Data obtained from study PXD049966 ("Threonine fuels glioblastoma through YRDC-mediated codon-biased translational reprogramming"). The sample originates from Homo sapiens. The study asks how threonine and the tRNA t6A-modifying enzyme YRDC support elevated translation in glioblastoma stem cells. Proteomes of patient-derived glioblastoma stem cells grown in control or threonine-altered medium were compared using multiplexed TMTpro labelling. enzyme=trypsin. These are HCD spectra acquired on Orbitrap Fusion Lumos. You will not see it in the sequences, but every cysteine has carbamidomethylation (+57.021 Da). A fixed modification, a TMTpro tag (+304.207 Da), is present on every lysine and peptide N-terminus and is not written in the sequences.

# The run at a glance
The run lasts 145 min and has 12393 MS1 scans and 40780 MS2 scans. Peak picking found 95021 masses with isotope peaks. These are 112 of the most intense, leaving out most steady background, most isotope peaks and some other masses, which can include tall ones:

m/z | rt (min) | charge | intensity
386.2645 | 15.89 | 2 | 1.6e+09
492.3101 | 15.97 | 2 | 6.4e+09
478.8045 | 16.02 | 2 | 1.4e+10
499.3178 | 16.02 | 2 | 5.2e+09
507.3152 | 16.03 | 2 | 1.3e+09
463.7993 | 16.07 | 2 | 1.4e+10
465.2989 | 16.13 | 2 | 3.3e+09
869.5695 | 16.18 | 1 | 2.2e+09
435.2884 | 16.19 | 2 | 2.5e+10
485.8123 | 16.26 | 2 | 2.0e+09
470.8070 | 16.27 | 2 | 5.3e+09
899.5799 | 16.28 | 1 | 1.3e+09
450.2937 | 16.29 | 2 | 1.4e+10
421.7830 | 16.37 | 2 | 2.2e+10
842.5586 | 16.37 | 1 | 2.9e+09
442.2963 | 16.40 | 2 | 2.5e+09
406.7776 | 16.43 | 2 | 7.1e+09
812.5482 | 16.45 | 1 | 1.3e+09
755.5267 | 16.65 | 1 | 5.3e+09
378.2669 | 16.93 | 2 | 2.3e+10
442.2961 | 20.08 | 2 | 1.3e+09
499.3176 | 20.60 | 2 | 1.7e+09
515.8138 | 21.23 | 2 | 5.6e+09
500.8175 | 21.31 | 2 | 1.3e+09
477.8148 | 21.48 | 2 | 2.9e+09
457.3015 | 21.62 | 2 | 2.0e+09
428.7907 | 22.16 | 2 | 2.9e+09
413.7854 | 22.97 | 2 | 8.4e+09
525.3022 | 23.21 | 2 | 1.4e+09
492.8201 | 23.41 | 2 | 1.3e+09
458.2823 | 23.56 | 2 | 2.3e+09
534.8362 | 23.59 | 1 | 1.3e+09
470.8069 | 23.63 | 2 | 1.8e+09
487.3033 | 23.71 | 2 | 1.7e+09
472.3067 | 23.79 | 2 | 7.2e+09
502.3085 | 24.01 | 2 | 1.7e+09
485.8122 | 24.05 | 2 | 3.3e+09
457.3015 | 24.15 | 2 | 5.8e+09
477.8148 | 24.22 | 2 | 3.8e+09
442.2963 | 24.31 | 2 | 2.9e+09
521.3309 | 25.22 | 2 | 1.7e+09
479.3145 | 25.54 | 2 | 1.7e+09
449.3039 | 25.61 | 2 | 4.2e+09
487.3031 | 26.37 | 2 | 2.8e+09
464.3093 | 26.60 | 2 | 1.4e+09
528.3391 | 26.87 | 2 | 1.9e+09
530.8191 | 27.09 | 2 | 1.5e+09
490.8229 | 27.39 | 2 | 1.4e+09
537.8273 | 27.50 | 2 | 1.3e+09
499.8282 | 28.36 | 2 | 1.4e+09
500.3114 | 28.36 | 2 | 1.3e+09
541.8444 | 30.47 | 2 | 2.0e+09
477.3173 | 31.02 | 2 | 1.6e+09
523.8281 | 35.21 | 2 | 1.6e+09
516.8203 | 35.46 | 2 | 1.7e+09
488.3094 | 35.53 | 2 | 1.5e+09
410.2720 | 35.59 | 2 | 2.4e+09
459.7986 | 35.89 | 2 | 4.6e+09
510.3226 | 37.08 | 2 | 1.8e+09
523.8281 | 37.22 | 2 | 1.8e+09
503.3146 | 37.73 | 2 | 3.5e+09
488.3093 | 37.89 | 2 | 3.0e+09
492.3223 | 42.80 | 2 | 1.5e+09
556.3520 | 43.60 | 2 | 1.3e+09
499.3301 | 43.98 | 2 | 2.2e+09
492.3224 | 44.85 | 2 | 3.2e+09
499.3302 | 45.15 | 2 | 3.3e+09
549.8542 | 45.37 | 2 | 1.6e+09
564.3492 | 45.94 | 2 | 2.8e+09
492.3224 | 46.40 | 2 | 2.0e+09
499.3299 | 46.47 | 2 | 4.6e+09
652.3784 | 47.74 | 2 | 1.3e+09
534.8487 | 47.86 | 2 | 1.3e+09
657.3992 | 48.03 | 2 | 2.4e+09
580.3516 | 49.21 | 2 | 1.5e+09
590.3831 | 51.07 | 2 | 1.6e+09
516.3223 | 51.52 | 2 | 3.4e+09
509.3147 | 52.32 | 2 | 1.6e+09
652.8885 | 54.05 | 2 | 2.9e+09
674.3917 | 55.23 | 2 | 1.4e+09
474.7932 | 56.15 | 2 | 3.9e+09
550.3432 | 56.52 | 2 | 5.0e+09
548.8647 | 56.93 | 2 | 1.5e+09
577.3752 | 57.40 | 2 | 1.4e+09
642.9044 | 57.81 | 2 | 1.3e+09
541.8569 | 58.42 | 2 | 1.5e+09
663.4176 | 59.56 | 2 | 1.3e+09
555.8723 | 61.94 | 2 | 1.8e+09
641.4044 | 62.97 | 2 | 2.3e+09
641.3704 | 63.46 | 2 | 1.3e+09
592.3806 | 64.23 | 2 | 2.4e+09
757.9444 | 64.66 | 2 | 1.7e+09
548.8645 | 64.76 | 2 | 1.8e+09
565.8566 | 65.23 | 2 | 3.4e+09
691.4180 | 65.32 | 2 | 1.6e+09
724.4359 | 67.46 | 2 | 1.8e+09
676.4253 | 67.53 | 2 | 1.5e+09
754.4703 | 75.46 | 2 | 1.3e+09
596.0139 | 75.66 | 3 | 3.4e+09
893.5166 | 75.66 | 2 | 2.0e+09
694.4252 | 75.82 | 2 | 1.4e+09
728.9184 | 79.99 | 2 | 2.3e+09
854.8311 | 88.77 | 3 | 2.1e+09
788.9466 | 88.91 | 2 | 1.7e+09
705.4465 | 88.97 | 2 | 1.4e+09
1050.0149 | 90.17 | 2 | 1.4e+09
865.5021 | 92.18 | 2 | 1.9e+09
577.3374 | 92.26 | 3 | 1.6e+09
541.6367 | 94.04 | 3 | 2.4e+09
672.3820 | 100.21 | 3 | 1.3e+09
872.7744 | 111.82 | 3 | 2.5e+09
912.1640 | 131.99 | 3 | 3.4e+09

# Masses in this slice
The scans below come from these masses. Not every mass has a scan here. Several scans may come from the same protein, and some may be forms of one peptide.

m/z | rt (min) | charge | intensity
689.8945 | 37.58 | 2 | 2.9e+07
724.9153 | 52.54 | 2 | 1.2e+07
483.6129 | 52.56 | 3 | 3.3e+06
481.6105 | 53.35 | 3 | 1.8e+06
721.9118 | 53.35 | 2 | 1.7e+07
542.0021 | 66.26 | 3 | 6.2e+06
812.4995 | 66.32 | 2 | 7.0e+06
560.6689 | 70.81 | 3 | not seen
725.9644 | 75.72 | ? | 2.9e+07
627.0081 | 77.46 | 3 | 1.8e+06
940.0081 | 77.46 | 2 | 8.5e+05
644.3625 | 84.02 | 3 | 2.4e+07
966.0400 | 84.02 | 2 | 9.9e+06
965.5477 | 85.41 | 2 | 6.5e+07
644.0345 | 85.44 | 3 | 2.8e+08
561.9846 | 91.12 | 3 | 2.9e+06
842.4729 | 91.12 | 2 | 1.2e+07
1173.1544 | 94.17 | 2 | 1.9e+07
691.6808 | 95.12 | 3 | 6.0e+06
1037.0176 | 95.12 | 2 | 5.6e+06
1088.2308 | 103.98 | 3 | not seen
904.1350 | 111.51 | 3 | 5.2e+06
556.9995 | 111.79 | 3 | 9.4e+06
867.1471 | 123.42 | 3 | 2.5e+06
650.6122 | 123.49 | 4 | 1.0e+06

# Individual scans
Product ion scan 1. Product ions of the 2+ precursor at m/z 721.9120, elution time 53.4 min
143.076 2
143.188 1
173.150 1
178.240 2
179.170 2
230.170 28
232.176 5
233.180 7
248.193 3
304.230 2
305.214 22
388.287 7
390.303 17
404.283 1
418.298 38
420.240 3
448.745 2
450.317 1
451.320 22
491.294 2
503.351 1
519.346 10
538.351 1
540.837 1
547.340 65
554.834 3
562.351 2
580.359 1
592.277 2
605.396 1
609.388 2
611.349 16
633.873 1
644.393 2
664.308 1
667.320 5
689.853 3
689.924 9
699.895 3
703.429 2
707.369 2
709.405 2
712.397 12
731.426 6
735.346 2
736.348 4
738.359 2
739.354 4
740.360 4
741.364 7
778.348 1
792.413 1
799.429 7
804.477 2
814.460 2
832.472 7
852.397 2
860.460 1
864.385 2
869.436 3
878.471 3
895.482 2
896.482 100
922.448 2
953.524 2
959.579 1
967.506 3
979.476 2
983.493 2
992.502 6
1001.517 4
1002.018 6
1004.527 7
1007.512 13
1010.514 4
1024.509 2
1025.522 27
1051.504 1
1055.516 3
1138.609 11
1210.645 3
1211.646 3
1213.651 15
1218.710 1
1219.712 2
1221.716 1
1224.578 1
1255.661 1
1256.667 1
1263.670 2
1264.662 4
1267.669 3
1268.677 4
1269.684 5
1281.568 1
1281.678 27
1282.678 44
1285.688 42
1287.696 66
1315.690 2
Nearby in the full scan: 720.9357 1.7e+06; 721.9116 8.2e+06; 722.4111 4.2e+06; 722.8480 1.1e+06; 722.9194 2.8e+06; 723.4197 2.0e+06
Top hit: LEPSTCK
Estimated confidence: almost certain
Source protein: Ribosomal biogenesis protein LAS1L (LAS1L, Q9Y4W2)
Fragment matches: y1 at 451.320, y2 at 611.349, y3 at 712.397, y4 at 799.429, y5 at 896.482, y5^2 at 448.745, y6 at 1025.522, b1 at 418.298, b2 at 547.340, b3 at 644.393, b4 at 731.426, b5 at 832.472, b6 at 992.502, y5-H2O at 878.471, y6-H2O at 1007.512, b5-H2O at 814.460, a1 at 390.303, a2 at 519.346, a4 at 703.429, a5 at 804.477, whole tag at 305.214

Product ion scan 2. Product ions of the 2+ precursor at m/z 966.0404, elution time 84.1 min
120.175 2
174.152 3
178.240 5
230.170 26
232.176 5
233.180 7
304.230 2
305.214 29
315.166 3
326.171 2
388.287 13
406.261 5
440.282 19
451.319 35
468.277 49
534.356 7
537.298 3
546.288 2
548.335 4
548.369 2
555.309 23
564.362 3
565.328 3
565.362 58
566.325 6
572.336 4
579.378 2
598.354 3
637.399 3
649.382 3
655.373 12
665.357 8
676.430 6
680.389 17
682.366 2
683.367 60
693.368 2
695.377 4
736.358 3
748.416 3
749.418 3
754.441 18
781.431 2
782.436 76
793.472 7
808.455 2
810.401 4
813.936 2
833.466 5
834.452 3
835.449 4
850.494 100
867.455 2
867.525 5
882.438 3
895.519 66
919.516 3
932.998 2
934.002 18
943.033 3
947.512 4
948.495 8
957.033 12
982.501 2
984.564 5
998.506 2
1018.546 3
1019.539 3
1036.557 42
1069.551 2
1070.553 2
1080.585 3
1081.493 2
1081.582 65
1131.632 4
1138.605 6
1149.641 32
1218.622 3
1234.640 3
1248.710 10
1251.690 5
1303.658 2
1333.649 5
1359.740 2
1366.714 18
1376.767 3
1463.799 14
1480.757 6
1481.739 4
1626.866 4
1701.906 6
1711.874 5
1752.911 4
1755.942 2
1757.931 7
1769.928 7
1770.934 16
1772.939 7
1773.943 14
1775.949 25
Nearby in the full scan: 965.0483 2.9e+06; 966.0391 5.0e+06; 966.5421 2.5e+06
Top hit: YSQVLAN[Deamidated]GLDNK
Estimated confidence: almost certain
Source protein: Small ribosomal subunit protein uS13 (RPS18, P62269)
Fragment matches: y1 at 451.319, y2 at 565.362, y3 at 680.389, y4 at 793.472, y5 at 850.494, y7 at 1036.557, y8 at 1149.641, y9 at 1248.710, y10 at 1376.767, y11 at 1463.799, b1 at 468.277, b2 at 555.309, b3 at 683.367, b4 at 782.436, b5 at 895.519, b7 at 1081.582, b8 at 1138.605, b9 at 1251.690, b10 at 1366.714, b11 at 1480.757, y2-NH3 at 548.335, y5-NH3 at 833.466, y6-H2O at 947.512, y6-NH3 at 948.495, y7-H2O at 1018.546, y7-NH3 at 1019.539, y8-H2O at 1131.632, y8-H2O^2 at 566.325, y10-NH3 at 1359.740, b2-H2O at 537.298, b3-H2O at 665.357, a1 at 440.282, a3 at 655.373, a4 at 754.441, a5 at 867.525, parent-H2O^2 at 957.033, SQV internal at 315.166, whole tag at 305.214

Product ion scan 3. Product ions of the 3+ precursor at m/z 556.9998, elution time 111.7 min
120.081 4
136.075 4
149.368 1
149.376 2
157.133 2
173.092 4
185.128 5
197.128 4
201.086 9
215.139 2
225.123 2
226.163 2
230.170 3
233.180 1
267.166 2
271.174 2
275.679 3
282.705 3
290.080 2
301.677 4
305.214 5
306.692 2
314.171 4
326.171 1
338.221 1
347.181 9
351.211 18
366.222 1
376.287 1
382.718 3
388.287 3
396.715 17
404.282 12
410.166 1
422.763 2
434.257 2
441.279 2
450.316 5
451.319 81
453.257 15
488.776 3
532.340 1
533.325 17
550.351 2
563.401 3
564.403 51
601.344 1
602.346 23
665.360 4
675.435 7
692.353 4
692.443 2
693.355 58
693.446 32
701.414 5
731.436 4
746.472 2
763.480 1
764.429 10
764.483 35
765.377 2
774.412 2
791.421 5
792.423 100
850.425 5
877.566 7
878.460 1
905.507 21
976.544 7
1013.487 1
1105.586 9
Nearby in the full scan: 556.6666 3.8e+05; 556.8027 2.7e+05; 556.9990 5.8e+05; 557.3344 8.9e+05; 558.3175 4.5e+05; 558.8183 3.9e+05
Top hit: VECVLAELK
Estimated confidence: almost certain
Source protein: Ribosomal biogenesis protein LAS1L (LAS1L, Q9Y4W2)
Fragment matches: y1 at 451.319, y1^2 at 226.163, y2 at 564.403, y2^2 at 282.705, y3 at 693.446, y4 at 764.483, y5 at 877.566, b1 at 404.282, b2 at 533.325, b3 at 693.355, b4 at 792.423, b5 at 905.507, b6 at 976.544, b7 at 1105.586, y3-H2O at 675.435, y3-H2O^2 at 338.221, y4-H2O at 746.472, b4-H2O at 774.412, a1 at 376.287, a3 at 665.360, a4 at 764.429, LA-CO internal at 157.133, AE-CO internal at 173.092, LA internal at 185.128, AE internal at 201.086, EC internal at 290.080, LAE internal at 314.171, whole tag at 305.214

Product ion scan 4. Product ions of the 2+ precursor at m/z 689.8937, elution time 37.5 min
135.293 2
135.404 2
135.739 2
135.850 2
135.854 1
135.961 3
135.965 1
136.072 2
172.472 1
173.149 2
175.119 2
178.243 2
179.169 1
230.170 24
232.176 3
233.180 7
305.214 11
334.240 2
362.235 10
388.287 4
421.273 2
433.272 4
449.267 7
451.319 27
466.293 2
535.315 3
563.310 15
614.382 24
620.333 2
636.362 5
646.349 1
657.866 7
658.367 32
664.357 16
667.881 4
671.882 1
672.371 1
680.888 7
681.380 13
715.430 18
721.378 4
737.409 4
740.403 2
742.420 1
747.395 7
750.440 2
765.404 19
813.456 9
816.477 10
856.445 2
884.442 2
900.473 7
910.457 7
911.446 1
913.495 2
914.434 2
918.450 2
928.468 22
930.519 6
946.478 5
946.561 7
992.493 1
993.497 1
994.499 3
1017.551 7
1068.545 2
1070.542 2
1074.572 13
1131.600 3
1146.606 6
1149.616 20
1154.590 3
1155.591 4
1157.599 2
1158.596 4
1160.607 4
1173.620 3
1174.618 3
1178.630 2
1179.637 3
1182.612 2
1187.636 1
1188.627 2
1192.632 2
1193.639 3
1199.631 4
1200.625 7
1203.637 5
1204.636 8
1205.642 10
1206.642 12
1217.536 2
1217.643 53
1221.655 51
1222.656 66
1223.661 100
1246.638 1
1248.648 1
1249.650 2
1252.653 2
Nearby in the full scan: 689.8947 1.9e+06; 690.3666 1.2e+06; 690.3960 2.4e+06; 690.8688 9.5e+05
Top hit: GSNTTYK
Estimated confidence: almost certain
Source protein: Mth938 domain-containing protein (AAMDC, Q9H7C9)
Fragment matches: y1 at 451.319, y2 at 614.382, y3 at 715.430, y4 at 816.477, y5 at 930.519, y6 at 1017.551, b1 at 362.235, b2 at 449.267, b3 at 563.310, b4 at 664.357, b5 at 765.404, b6 at 928.468, y5-NH3 at 913.495, b4-H2O at 646.349, b5-H2O at 747.395, b6-H2O at 910.457, b6-NH3 at 911.446, a1 at 334.240, a2 at 421.273, a3 at 535.315, a4 at 636.362, a5 at 737.409, a6 at 900.473, parent-H2O^2 at 680.888, parent-NH3^2 at 681.380, whole tag at 305.214

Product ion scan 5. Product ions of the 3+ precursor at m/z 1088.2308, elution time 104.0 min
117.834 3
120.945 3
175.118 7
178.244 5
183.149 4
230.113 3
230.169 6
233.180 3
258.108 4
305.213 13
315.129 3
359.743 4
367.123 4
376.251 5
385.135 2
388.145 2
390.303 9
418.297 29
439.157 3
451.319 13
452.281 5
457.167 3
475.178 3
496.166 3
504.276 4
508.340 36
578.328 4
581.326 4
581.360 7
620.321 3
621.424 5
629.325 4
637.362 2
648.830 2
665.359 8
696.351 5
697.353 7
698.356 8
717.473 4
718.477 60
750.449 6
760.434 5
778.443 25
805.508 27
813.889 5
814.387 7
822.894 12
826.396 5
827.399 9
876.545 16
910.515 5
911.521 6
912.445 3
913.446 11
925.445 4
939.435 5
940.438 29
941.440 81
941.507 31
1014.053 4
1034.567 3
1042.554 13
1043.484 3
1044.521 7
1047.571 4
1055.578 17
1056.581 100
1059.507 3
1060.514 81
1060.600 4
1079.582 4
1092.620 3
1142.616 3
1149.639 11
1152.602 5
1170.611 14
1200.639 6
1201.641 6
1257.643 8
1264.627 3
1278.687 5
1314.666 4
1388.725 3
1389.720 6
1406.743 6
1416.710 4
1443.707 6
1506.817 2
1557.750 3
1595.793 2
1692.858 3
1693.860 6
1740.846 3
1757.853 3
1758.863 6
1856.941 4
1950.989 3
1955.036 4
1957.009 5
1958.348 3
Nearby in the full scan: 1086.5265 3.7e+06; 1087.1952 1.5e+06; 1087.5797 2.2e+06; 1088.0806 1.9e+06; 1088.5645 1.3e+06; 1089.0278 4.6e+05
Top hit: ICSIYTQSGENSLVQEGSEASPIGK
Estimated confidence: almost certain
Source protein: Ribosomal biogenesis protein LAS1L (LAS1L, Q9Y4W2)
Fragment matches: y1 at 451.319, y2 at 508.340, y3 at 621.424, y4 at 718.477, y4^2 at 359.743, y5 at 805.508, y6 at 876.545, y8 at 1092.620, y9 at 1149.639, y10 at 1278.687, y11 at 1406.743, b1 at 418.297, b2 at 578.328, b3 at 665.359, b4 at 778.443, b5 at 941.507, b6 at 1042.554, b7 at 1170.611, b8 at 1257.643, b9 at 1314.666, b10 at 1443.707, b11 at 1557.750, b13 at 1757.853, b14 at 1856.941, y11-H2O at 1388.725, y11-NH3 at 1389.720, b4-H2O at 760.434, b7-H2O at 1152.602, b13-NH3 at 1740.846, a1 at 390.303, a3 at 637.362, a4 at 750.449, a7 at 1142.616, QEG internal at 315.129, SGEN internal at 388.145, whole tag at 305.213, b13 isotope at 1758.863

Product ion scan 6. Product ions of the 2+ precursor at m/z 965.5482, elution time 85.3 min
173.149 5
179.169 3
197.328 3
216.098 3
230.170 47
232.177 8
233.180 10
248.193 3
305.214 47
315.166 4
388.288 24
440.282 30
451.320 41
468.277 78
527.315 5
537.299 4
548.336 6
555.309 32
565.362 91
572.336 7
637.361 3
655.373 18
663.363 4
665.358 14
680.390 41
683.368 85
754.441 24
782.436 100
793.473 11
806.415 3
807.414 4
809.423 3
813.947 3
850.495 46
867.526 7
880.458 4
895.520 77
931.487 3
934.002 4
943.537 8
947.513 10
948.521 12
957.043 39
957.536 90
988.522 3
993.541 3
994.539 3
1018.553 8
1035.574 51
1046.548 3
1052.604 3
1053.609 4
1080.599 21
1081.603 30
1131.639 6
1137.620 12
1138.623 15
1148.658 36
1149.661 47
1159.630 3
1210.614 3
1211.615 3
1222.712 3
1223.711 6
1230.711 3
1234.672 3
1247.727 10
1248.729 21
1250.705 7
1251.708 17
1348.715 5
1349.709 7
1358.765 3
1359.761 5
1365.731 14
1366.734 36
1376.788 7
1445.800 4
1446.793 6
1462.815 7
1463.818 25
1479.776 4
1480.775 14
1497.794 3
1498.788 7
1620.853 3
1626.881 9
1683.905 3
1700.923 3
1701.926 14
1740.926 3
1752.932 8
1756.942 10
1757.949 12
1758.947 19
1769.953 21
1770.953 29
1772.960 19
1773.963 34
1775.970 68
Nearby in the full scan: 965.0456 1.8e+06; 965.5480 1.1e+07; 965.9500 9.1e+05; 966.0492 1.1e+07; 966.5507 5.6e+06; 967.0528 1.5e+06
Against scan 2, this peptide measures about 0.98 Da lighter. The peaks in common include that scan's b3, b4, b5, y1, y2, y3, y4 and y5. Moved by the same mass: that scan's b7 to 1080.599, b8 to 1137.620, b9 to 1250.705, b10 to 1365.731, b11 to 1479.776.
Top hit: YSQVLANGLDNK
Estimated confidence: almost certain
Source protein: Small ribosomal subunit protein uS13 (RPS18, P62269)
Fragment matches: y1 at 451.320, y2 at 565.362, y3 at 680.390, y4 at 793.473, y5 at 850.495, y7 at 1035.574, y8 at 1148.658, y9 at 1247.727, y11 at 1462.815, b1 at 468.277, b2 at 555.309, b3 at 683.368, b4 at 782.436, b5 at 895.520, b7 at 1080.599, b8 at 1137.620, b9 at 1250.705, b10 at 1365.731, b11 at 1479.776, y2-NH3 at 548.336, y3-NH3 at 663.363, y6-NH3 at 947.513, y7-NH3 at 1018.553, y8-NH3 at 1131.639, y9-NH3 at 1230.711, y10-NH3 at 1358.765, y11-NH3 at 1445.800, b2-H2O at 537.299, b3-H2O at 665.358, b10-NH3 at 1348.715, a1 at 440.282, a2 at 527.315, a3 at 655.373, a4 at 754.441, a5 at 867.526, a7 at 1052.604, a9 at 1222.712, parent-NH3^2 at 957.043, SQ internal at 216.098, SQV internal at 315.166, whole tag at 305.214, a7 isotope at 1053.609, b8 isotope at 1138.623, y8 isotope at 1149.661, b10-NH3 isotope at 1349.709, y11-NH3 isotope at 1446.793

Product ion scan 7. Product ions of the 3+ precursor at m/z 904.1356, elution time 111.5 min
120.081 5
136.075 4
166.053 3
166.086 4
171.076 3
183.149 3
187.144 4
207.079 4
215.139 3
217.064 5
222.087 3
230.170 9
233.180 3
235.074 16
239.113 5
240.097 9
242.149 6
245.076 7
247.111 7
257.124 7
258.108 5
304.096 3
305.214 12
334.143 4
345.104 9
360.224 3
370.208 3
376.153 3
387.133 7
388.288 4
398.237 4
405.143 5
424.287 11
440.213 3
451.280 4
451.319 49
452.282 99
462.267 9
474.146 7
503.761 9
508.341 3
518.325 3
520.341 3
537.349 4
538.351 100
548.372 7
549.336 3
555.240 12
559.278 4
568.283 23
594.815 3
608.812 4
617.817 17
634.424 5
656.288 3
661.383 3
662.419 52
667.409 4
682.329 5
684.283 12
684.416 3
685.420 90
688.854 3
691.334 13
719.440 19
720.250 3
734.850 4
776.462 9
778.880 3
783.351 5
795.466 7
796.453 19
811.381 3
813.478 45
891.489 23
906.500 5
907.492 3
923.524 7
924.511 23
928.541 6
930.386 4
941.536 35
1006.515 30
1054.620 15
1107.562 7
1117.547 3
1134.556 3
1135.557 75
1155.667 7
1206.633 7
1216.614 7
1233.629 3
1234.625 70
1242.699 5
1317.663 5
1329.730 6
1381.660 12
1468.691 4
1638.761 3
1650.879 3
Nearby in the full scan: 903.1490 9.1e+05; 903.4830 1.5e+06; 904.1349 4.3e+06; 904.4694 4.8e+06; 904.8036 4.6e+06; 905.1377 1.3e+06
Top hit: FPLGGDDEVM[Oxidation]SSTLQQFSK
Estimated confidence: almost certain
Source protein: DCC-interacting protein 13-alpha (APPL1, Q9UKG1)
Fragment matches: y1 at 451.319, y2 at 538.351, y3 at 685.420, y4 at 813.478, y5 at 941.536, y6 at 1054.620, y7 at 1155.667, y8 at 1242.699, y9 at 1329.730, b1 at 452.282, b2 at 549.336, b3 at 662.419, b4 at 719.440, b5 at 776.462, b6 at 891.489, b7 at 1006.515, b8 at 1135.557, b9 at 1234.625, b10 at 1381.660, b11 at 1468.691, y2-H2O at 520.341, y3-H2O at 667.409, y4-H2O at 795.466, y4-NH3 at 796.453, y4-H2O^2 at 398.237, y5-H2O at 923.524, y5-NH3 at 924.511, y5-H2O^2 at 462.267, b8-H2O at 1117.547, b9-H2O at 1216.614, b10-CH4SO at 1317.663, b13-H2O at 1638.761, a1 at 424.287, a3 at 634.424, a8 at 1107.562, a9 at 1206.633, TL-CO internal at 187.144, M[Oxidation]S-CO internal at 207.079, TL internal at 215.139, M[Oxidation]S-H2O internal at 217.064, M[Oxidation]S internal at 235.074, LQ internal at 242.149, DE internal at 245.076, VM[Oxidation] internal at 247.111, QQ internal at 257.124, VM[Oxidation]S internal at 334.143, GGDD internal at 345.104, LQQ internal at 370.208, EVM[Oxidation] internal at 376.153, PLGGD internal at 440.213, PLGGDD internal at 555.240, Imm-F at 120.081, whole tag at 305.214

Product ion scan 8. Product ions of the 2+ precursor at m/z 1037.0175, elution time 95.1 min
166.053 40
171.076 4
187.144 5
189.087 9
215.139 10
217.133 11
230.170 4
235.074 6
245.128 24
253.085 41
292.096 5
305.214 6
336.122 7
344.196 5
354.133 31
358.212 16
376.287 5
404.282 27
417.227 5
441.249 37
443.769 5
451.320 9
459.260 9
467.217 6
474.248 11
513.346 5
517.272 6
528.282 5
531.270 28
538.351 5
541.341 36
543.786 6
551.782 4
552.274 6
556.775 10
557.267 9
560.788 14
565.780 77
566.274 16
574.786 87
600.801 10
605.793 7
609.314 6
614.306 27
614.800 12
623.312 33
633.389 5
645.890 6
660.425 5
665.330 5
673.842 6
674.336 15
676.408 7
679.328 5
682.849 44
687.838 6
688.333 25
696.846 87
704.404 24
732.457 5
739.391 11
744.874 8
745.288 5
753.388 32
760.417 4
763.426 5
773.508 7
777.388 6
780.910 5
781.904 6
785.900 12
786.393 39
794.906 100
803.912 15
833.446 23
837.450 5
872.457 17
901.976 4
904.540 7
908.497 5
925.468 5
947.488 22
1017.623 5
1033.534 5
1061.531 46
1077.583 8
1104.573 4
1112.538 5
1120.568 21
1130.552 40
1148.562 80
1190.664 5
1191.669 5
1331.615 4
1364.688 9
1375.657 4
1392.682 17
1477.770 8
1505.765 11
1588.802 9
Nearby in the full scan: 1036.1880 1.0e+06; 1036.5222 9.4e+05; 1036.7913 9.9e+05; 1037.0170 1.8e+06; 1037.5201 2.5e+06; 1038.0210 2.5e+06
Top hit: VHYENNSPFLTITSM[Oxidation]
Estimated confidence: almost certain
Source protein: Dolichyl-diphosphooligosaccharide--protein glycosyltransferase subunit 1 (RPN1, P04843)
Fragment matches: y1 at 166.053, y2 at 253.085, y3 at 354.133, y4 at 467.217, y8 at 925.468, b1 at 404.282, b2 at 541.341, b3 at 704.404, b4 at 833.446, b5 at 947.488, b6 at 1061.531, b7 at 1148.562, b7^2 at 574.786, b8^2 at 623.312, b9 at 1392.682, b9^2 at 696.846, b10 at 1505.765, b10^2 at 753.388, b11^2 at 803.912, y2-CH4SO at 189.087, y2-H2O at 235.074, y3-H2O at 336.122, b7-H2O at 1130.552, b7-H2O^2 at 565.780, b7-NH3^2 at 566.274, b8-H2O^2 at 614.306, b8-NH3^2 at 614.800, b9-NH3 at 1375.657, b9-H2O^2 at 687.838, b9-NH3^2 at 688.333, b10-NH3^2 at 744.874, b11-H2O at 1588.802, b11-H2O^2 at 794.906, b13-H2O^2 at 901.976, a1 at 376.287, a2 at 513.346, a3 at 676.408, a6 at 1033.534, a7 at 1120.568, a9 at 1364.688, a10 at 1477.770, LT-CO internal at 187.144, LT internal at 215.139, PF-CO internal at 217.133, PF internal at 245.128, PFL internal at 358.212, PFLT internal at 459.260, whole tag at 305.214

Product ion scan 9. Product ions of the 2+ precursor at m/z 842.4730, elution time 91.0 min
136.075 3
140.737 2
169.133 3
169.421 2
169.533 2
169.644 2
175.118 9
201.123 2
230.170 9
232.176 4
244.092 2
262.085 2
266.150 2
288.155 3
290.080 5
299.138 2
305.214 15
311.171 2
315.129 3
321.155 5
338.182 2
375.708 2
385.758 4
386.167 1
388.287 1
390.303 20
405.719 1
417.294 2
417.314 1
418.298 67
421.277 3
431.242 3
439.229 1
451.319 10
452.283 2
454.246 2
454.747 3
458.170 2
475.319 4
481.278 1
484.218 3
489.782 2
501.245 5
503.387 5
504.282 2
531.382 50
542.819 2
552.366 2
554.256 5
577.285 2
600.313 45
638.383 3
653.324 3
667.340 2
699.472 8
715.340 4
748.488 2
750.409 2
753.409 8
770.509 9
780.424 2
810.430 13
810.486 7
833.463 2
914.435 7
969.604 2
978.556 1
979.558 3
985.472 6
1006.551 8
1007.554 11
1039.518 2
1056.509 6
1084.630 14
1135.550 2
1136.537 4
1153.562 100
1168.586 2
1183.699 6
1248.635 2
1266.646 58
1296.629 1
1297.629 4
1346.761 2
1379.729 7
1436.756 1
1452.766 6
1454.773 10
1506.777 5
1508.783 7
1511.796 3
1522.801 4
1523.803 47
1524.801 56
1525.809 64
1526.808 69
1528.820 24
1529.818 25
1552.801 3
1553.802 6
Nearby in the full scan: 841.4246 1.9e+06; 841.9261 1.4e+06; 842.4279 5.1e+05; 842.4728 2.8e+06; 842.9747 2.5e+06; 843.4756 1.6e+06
Top hit: ILPAAAQDVYYR
Estimated confidence: almost certain
Source protein: Dolichyl-diphosphooligosaccharide--protein glycosyltransferase subunit 1 (RPN1, P04843)
Fragment matches: y1 at 175.118, y2 at 338.182, y3 at 501.245, y4 at 600.313, y5 at 715.340, y7 at 914.435, y8 at 985.472, y9 at 1056.509, y10 at 1153.562, y10^2 at 577.285, y11 at 1266.646, b1 at 418.298, b2 at 531.382, b4 at 699.472, b5 at 770.509, b7 at 969.604, b8 at 1084.630, b9 at 1183.699, b10 at 1346.761, y2-NH3 at 321.155, y3-NH3 at 484.218, y10-H2O at 1135.550, y10-NH3 at 1136.537, y11-H2O at 1248.635, a1 at 390.303, a2 at 503.387, parent-H2O^2 at 833.463, QD internal at 244.092, PAAA internal at 311.171, AQD internal at 315.129, AAQD internal at 386.167, PAAAQ internal at 439.229, PAAAQD internal at 554.256, Imm-Y at 136.075, whole tag at 305.214

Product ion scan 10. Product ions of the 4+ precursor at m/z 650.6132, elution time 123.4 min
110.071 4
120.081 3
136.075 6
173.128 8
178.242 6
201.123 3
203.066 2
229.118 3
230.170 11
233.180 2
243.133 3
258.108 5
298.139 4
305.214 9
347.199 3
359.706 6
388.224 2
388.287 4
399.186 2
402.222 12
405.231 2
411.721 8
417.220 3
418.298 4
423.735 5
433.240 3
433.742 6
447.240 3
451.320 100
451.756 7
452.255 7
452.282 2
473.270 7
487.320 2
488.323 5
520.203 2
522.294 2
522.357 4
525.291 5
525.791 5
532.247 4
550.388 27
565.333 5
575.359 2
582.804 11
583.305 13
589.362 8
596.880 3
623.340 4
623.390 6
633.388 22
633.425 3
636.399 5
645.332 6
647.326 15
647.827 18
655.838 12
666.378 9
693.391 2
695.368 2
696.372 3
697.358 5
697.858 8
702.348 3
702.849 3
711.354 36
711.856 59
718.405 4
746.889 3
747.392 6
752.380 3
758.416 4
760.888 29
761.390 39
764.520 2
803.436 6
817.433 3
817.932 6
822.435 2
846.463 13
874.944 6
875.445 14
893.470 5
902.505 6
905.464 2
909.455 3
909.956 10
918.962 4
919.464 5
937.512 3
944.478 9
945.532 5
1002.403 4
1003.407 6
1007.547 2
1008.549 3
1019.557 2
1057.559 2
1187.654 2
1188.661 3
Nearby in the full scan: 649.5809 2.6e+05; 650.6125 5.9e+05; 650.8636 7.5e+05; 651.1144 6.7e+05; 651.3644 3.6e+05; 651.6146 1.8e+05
Top hit: FVDHVFDEQVIDSLTVK
Estimated confidence: almost certain
Source protein: Dolichyl-diphosphooligosaccharide--protein glycosyltransferase subunit 1 (RPN1, P04843)
Fragment matches: y1 at 451.320, y2 at 550.388, y4 at 764.520, b1 at 452.282, b3 at 666.378, b4 at 803.436, b4^2 at 402.222, b5 at 902.505, b5^2 at 451.756, b6^2 at 525.291, b7^2 at 582.804, b8^2 at 647.326, b9^2 at 711.354, b10^2 at 760.888, b11^2 at 817.433, b12^2 at 874.944, y3-H2O at 633.425, b9-H2O^2 at 702.348, b10-NH3^2 at 752.380, b13-H2O^2 at 909.455, FDEQ internal at 520.203, Imm-H at 110.071, Imm-F at 120.081, whole tag at 305.214, b5^2 isotope at 452.255, b6^2 isotope at 525.791, b7^2 isotope at 583.305, b8^2 isotope at 647.827, b9-H2O^2 isotope at 702.849, b9^2 isotope at 711.856, b10^2 isotope at 761.390, b11^2 isotope at 817.932

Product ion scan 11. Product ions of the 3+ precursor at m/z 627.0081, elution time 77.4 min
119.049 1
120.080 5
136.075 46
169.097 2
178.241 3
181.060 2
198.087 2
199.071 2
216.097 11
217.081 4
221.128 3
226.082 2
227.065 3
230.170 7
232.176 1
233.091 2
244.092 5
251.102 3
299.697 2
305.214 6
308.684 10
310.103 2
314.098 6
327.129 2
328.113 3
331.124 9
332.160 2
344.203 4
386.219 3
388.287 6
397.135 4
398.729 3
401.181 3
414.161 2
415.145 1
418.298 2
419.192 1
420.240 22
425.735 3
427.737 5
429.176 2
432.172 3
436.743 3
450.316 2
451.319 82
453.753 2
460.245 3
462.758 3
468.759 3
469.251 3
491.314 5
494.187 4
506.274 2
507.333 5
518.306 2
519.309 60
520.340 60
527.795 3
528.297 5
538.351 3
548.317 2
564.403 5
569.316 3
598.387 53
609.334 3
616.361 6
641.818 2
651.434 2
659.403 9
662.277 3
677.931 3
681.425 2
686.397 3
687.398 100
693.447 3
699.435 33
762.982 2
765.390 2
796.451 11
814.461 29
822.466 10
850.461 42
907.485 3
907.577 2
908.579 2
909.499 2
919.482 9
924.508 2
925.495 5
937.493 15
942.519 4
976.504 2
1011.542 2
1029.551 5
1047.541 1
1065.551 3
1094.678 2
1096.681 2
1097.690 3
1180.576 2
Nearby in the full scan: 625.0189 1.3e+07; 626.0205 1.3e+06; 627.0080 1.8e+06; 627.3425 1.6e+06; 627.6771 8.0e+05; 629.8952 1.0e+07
Top hit: DVPAYSQDTFK
Estimated confidence: almost certain
Source protein: Dolichyl-diphosphooligosaccharide--protein glycosyltransferase subunit 1 (RPN1, P04843)
Fragment matches: y1 at 451.319, y2 at 598.387, y2^2 at 299.697, y3 at 699.435, y4 at 814.461, y5 at 942.519, y6 at 1029.551, b1 at 420.240, b2 at 519.309, b3 at 616.361, b4 at 687.398, b5 at 850.461, b6 at 937.493, b7 at 1065.551, b8 at 1180.576, y3-H2O at 681.425, y4-H2O at 796.451, y4-H2O^2 at 398.729, y5-H2O at 924.508, y5-NH3 at 925.495, y5-H2O^2 at 462.758, y6-H2O at 1011.542, y6-H2O^2 at 506.274, b6-H2O at 919.482, b7-H2O at 1047.541, a2 at 491.314, a4 at 659.403, a5 at 822.466, a6 at 909.499, PA internal at 169.097, SQ-H2O internal at 198.087, DT-H2O internal at 199.071, SQ internal at 216.097, DT internal at 217.081, YS-H2O internal at 233.091, QD internal at 244.092, YS internal at 251.102, SQD internal at 331.124, PAY internal at 332.160, PAYS internal at 419.192, SQDT internal at 432.172, YSQD internal at 494.187, PAYSQD internal at 662.277, Imm-F at 120.080, Imm-Y at 136.075, whole tag at 305.214

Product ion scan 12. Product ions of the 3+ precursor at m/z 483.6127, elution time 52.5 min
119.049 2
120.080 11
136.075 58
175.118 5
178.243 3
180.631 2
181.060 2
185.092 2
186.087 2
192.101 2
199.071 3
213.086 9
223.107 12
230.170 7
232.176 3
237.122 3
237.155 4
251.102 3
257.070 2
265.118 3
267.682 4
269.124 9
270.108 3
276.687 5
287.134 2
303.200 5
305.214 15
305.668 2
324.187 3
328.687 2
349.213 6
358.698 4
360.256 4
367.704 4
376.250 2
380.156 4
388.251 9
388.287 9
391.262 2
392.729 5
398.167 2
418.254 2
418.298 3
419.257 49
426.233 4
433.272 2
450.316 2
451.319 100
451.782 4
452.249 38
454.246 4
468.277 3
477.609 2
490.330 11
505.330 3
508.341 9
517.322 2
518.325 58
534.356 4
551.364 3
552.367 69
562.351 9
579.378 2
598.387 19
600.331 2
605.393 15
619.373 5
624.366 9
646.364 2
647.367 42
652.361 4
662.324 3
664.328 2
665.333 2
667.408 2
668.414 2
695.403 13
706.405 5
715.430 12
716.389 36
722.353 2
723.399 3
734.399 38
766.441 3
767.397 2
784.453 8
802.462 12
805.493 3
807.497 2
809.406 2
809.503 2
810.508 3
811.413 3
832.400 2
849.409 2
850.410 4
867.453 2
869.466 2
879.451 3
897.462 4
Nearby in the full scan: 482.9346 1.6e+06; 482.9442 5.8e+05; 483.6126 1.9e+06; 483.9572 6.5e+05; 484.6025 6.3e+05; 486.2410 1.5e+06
Top hit: NVESYTK
Estimated confidence: almost certain
Source protein: Dolichyl-diphosphooligosaccharide--protein glycosyltransferase subunit 1 (RPN1, P04843)
Fragment matches: y1 at 451.319, y2 at 552.367, y2^2 at 276.687, y3 at 715.430, y4 at 802.462, b1 at 419.257, b2 at 518.325, b3 at 647.367, b4 at 734.399, b5 at 897.462, y2-H2O at 534.356, y2-H2O^2 at 267.682, y3-H2O^2 at 349.213, y4-H2O at 784.453, y4-H2O^2 at 392.729, b4-H2O at 716.389, b5-H2O at 879.451, a1 at 391.262, a2 at 490.330, a3 at 619.373, a4 at 706.405, a5 at 869.466, parent-H2O^3 at 477.609, SY-CO internal at 223.107, YT-CO internal at 237.122, SY internal at 251.102, YT internal at 265.118, Imm-Y at 136.075, whole tag at 305.214

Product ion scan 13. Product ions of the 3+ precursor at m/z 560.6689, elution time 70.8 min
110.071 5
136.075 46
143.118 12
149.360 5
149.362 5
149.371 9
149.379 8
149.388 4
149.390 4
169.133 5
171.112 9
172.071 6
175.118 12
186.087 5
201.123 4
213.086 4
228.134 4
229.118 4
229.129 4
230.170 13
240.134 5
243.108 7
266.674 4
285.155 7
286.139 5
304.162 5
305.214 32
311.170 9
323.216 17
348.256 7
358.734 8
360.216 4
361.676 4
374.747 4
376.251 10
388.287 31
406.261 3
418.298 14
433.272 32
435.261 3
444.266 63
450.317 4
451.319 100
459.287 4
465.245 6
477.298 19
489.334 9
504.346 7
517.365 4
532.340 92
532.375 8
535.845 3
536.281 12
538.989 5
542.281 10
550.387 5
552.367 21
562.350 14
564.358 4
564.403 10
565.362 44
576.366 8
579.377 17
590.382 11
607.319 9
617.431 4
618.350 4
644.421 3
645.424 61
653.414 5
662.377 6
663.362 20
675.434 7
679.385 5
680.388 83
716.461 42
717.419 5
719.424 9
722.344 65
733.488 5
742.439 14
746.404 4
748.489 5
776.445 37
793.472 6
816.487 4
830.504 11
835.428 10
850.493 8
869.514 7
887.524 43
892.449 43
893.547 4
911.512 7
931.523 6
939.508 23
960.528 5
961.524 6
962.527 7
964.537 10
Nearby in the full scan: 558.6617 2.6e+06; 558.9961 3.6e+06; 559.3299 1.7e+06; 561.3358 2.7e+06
Compared with scan 6, this peptide measures about 250.10 Da lighter. Recurring here: scan 6's y1, y2, y3, y4 and y5. Moved by the same mass: scan 6's b3 to 433.272 (b1 here), b4 to 532.340 (b2 here), b5 to 645.424 (b3 here), b7 to 830.504 (b5 here), b8 to 887.524 (b6 here).
Top hit: QVLANGLDNK
Estimated confidence: almost certain
Source protein: Small ribosomal subunit protein uS13 (RPS18, P62269)
Fragment matches: y1 at 451.319, y2 at 565.362, y3 at 680.388, y4 at 793.472, y5 at 850.493, y6 at 964.537, b1 at 433.272, b2 at 532.340, b3 at 645.424, b4 at 716.461, b5 at 830.504, b6 at 887.524, y3-H2O at 662.377, y3-NH3 at 663.362, y4-NH3 at 776.445, b6-H2O at 869.514, a2 at 504.346, a3 at 617.431, GL-CO internal at 143.118, GL internal at 171.112, NG internal at 172.071, AN internal at 186.087, LD-CO internal at 201.123, LD internal at 229.118, ANG internal at 243.108, NGL internal at 285.155, GLD internal at 286.139, whole tag at 305.214

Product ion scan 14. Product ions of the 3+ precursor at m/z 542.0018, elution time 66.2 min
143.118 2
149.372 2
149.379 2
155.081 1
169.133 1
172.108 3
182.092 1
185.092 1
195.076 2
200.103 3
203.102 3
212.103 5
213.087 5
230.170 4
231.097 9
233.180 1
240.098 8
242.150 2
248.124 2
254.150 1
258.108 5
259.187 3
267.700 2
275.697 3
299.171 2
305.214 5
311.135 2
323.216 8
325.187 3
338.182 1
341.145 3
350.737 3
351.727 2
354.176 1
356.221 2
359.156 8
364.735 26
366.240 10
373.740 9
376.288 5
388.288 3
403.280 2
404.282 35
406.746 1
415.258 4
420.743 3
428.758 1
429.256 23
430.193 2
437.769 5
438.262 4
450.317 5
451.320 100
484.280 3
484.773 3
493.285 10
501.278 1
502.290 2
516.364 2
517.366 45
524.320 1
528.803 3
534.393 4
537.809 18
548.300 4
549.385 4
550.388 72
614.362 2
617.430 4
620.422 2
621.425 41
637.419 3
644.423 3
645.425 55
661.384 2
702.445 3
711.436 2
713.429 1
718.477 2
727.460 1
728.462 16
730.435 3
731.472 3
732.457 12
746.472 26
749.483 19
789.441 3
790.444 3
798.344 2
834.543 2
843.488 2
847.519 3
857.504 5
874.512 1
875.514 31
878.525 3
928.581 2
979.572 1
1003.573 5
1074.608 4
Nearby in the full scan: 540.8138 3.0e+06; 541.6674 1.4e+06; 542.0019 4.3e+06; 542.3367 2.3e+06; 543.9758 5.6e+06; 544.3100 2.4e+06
Top hit: VLQTEQAVK
Estimated confidence: almost certain
Source protein: Mth938 domain-containing protein (AAMDC, Q9H7C9)
Fragment matches: y1 at 451.320, y2 at 550.388, y2^2 at 275.697, y3 at 621.425, y4 at 749.483, y5 at 878.525, y6 at 979.572, b1 at 404.282, b2 at 517.366, b3 at 645.425, b4 at 746.472, b5 at 875.514, b6 at 1003.573, b7 at 1074.608, y4-H2O at 731.472, y4-NH3 at 732.457, b4-H2O at 728.462, b5-H2O at 857.504, a1 at 376.288, a3 at 617.430, a4 at 718.477, a5 at 847.519, QA-CO internal at 172.108, QA internal at 200.103, TE-CO internal at 203.102, TE-H2O internal at 213.087, TE internal at 231.097, EQ-H2O internal at 240.098, LQ internal at 242.150, EQ internal at 258.108, QAV internal at 299.171, QTE-H2O internal at 341.145, QTE internal at 359.156, TEQA internal at 430.193, whole tag at 305.214

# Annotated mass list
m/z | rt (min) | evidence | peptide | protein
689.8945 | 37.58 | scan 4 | GSNTTYK | AAMDC
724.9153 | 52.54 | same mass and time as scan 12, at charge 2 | NVESYTK | RPN1
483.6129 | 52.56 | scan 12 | NVESYTK | RPN1
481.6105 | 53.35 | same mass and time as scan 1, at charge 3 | LEPSTCK | LAS1L
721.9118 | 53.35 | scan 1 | LEPSTCK | LAS1L
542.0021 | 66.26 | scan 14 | VLQTEQAVK | AAMDC
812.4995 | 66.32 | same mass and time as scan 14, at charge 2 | VLQTEQAVK | AAMDC
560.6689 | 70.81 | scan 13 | QVLANGLDNK | RPS18
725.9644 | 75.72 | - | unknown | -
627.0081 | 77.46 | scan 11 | DVPAYSQDTFK | RPN1
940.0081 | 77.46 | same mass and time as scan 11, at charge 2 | DVPAYSQDTFK | RPN1
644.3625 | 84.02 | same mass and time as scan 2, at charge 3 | YSQVLAN[Deamidated]GLDNK | RPS18
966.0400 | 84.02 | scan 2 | YSQVLAN[Deamidated]GLDNK | RPS18
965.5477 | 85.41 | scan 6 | YSQVLANGLDNK | RPS18
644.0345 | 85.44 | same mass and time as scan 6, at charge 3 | YSQVLANGLDNK | RPS18
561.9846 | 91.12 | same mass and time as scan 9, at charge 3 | ILPAAAQDVYYR | RPN1
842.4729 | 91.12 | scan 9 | ILPAAAQDVYYR | RPN1
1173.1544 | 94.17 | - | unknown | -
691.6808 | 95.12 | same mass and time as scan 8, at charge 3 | VHYENNSPFLTITSM[Oxidation] | RPN1
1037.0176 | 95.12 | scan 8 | VHYENNSPFLTITSM[Oxidation] | RPN1
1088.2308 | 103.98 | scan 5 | ICSIYTQSGENSLVQEGSEASPIGK | LAS1L
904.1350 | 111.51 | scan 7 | FPLGGDDEVM[Oxidation]SSTLQQFSK | APPL1
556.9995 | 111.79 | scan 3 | VECVLAELK | LAS1L
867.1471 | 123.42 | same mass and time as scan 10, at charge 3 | FVDHVFDEQVIDSLTVK | RPN1
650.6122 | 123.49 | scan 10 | FVDHVFDEQVIDSLTVK | RPN1

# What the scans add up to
- Scans 1, 3 and 5: 3 peptides of Ribosomal biogenesis protein LAS1L (LAS1L, Q9Y4W2). These scans cover residues 304-312, 503-527 and 685-691 of its 734 residues.
- Scans 2, 6 and 13: 2 peptides of Small ribosomal subunit protein uS13 (RPS18, P62269). These scans cover residues 95-106 of its 152 residues.
- Scans 4 and 14: 2 peptides of Mth938 domain-containing protein (AAMDC, Q9H7C9). These scans cover residues 18-24 and 94-102 of its 122 residues.
- Scans 8, 9, 10, 11 and 12: 5 peptides of Dolichyl-diphosphooligosaccharide--protein glycosyltransferase subunit 1 (RPN1, P04843). These scans cover residues 181-187, 205-230, 283-294 and 355-371 of its 607 residues.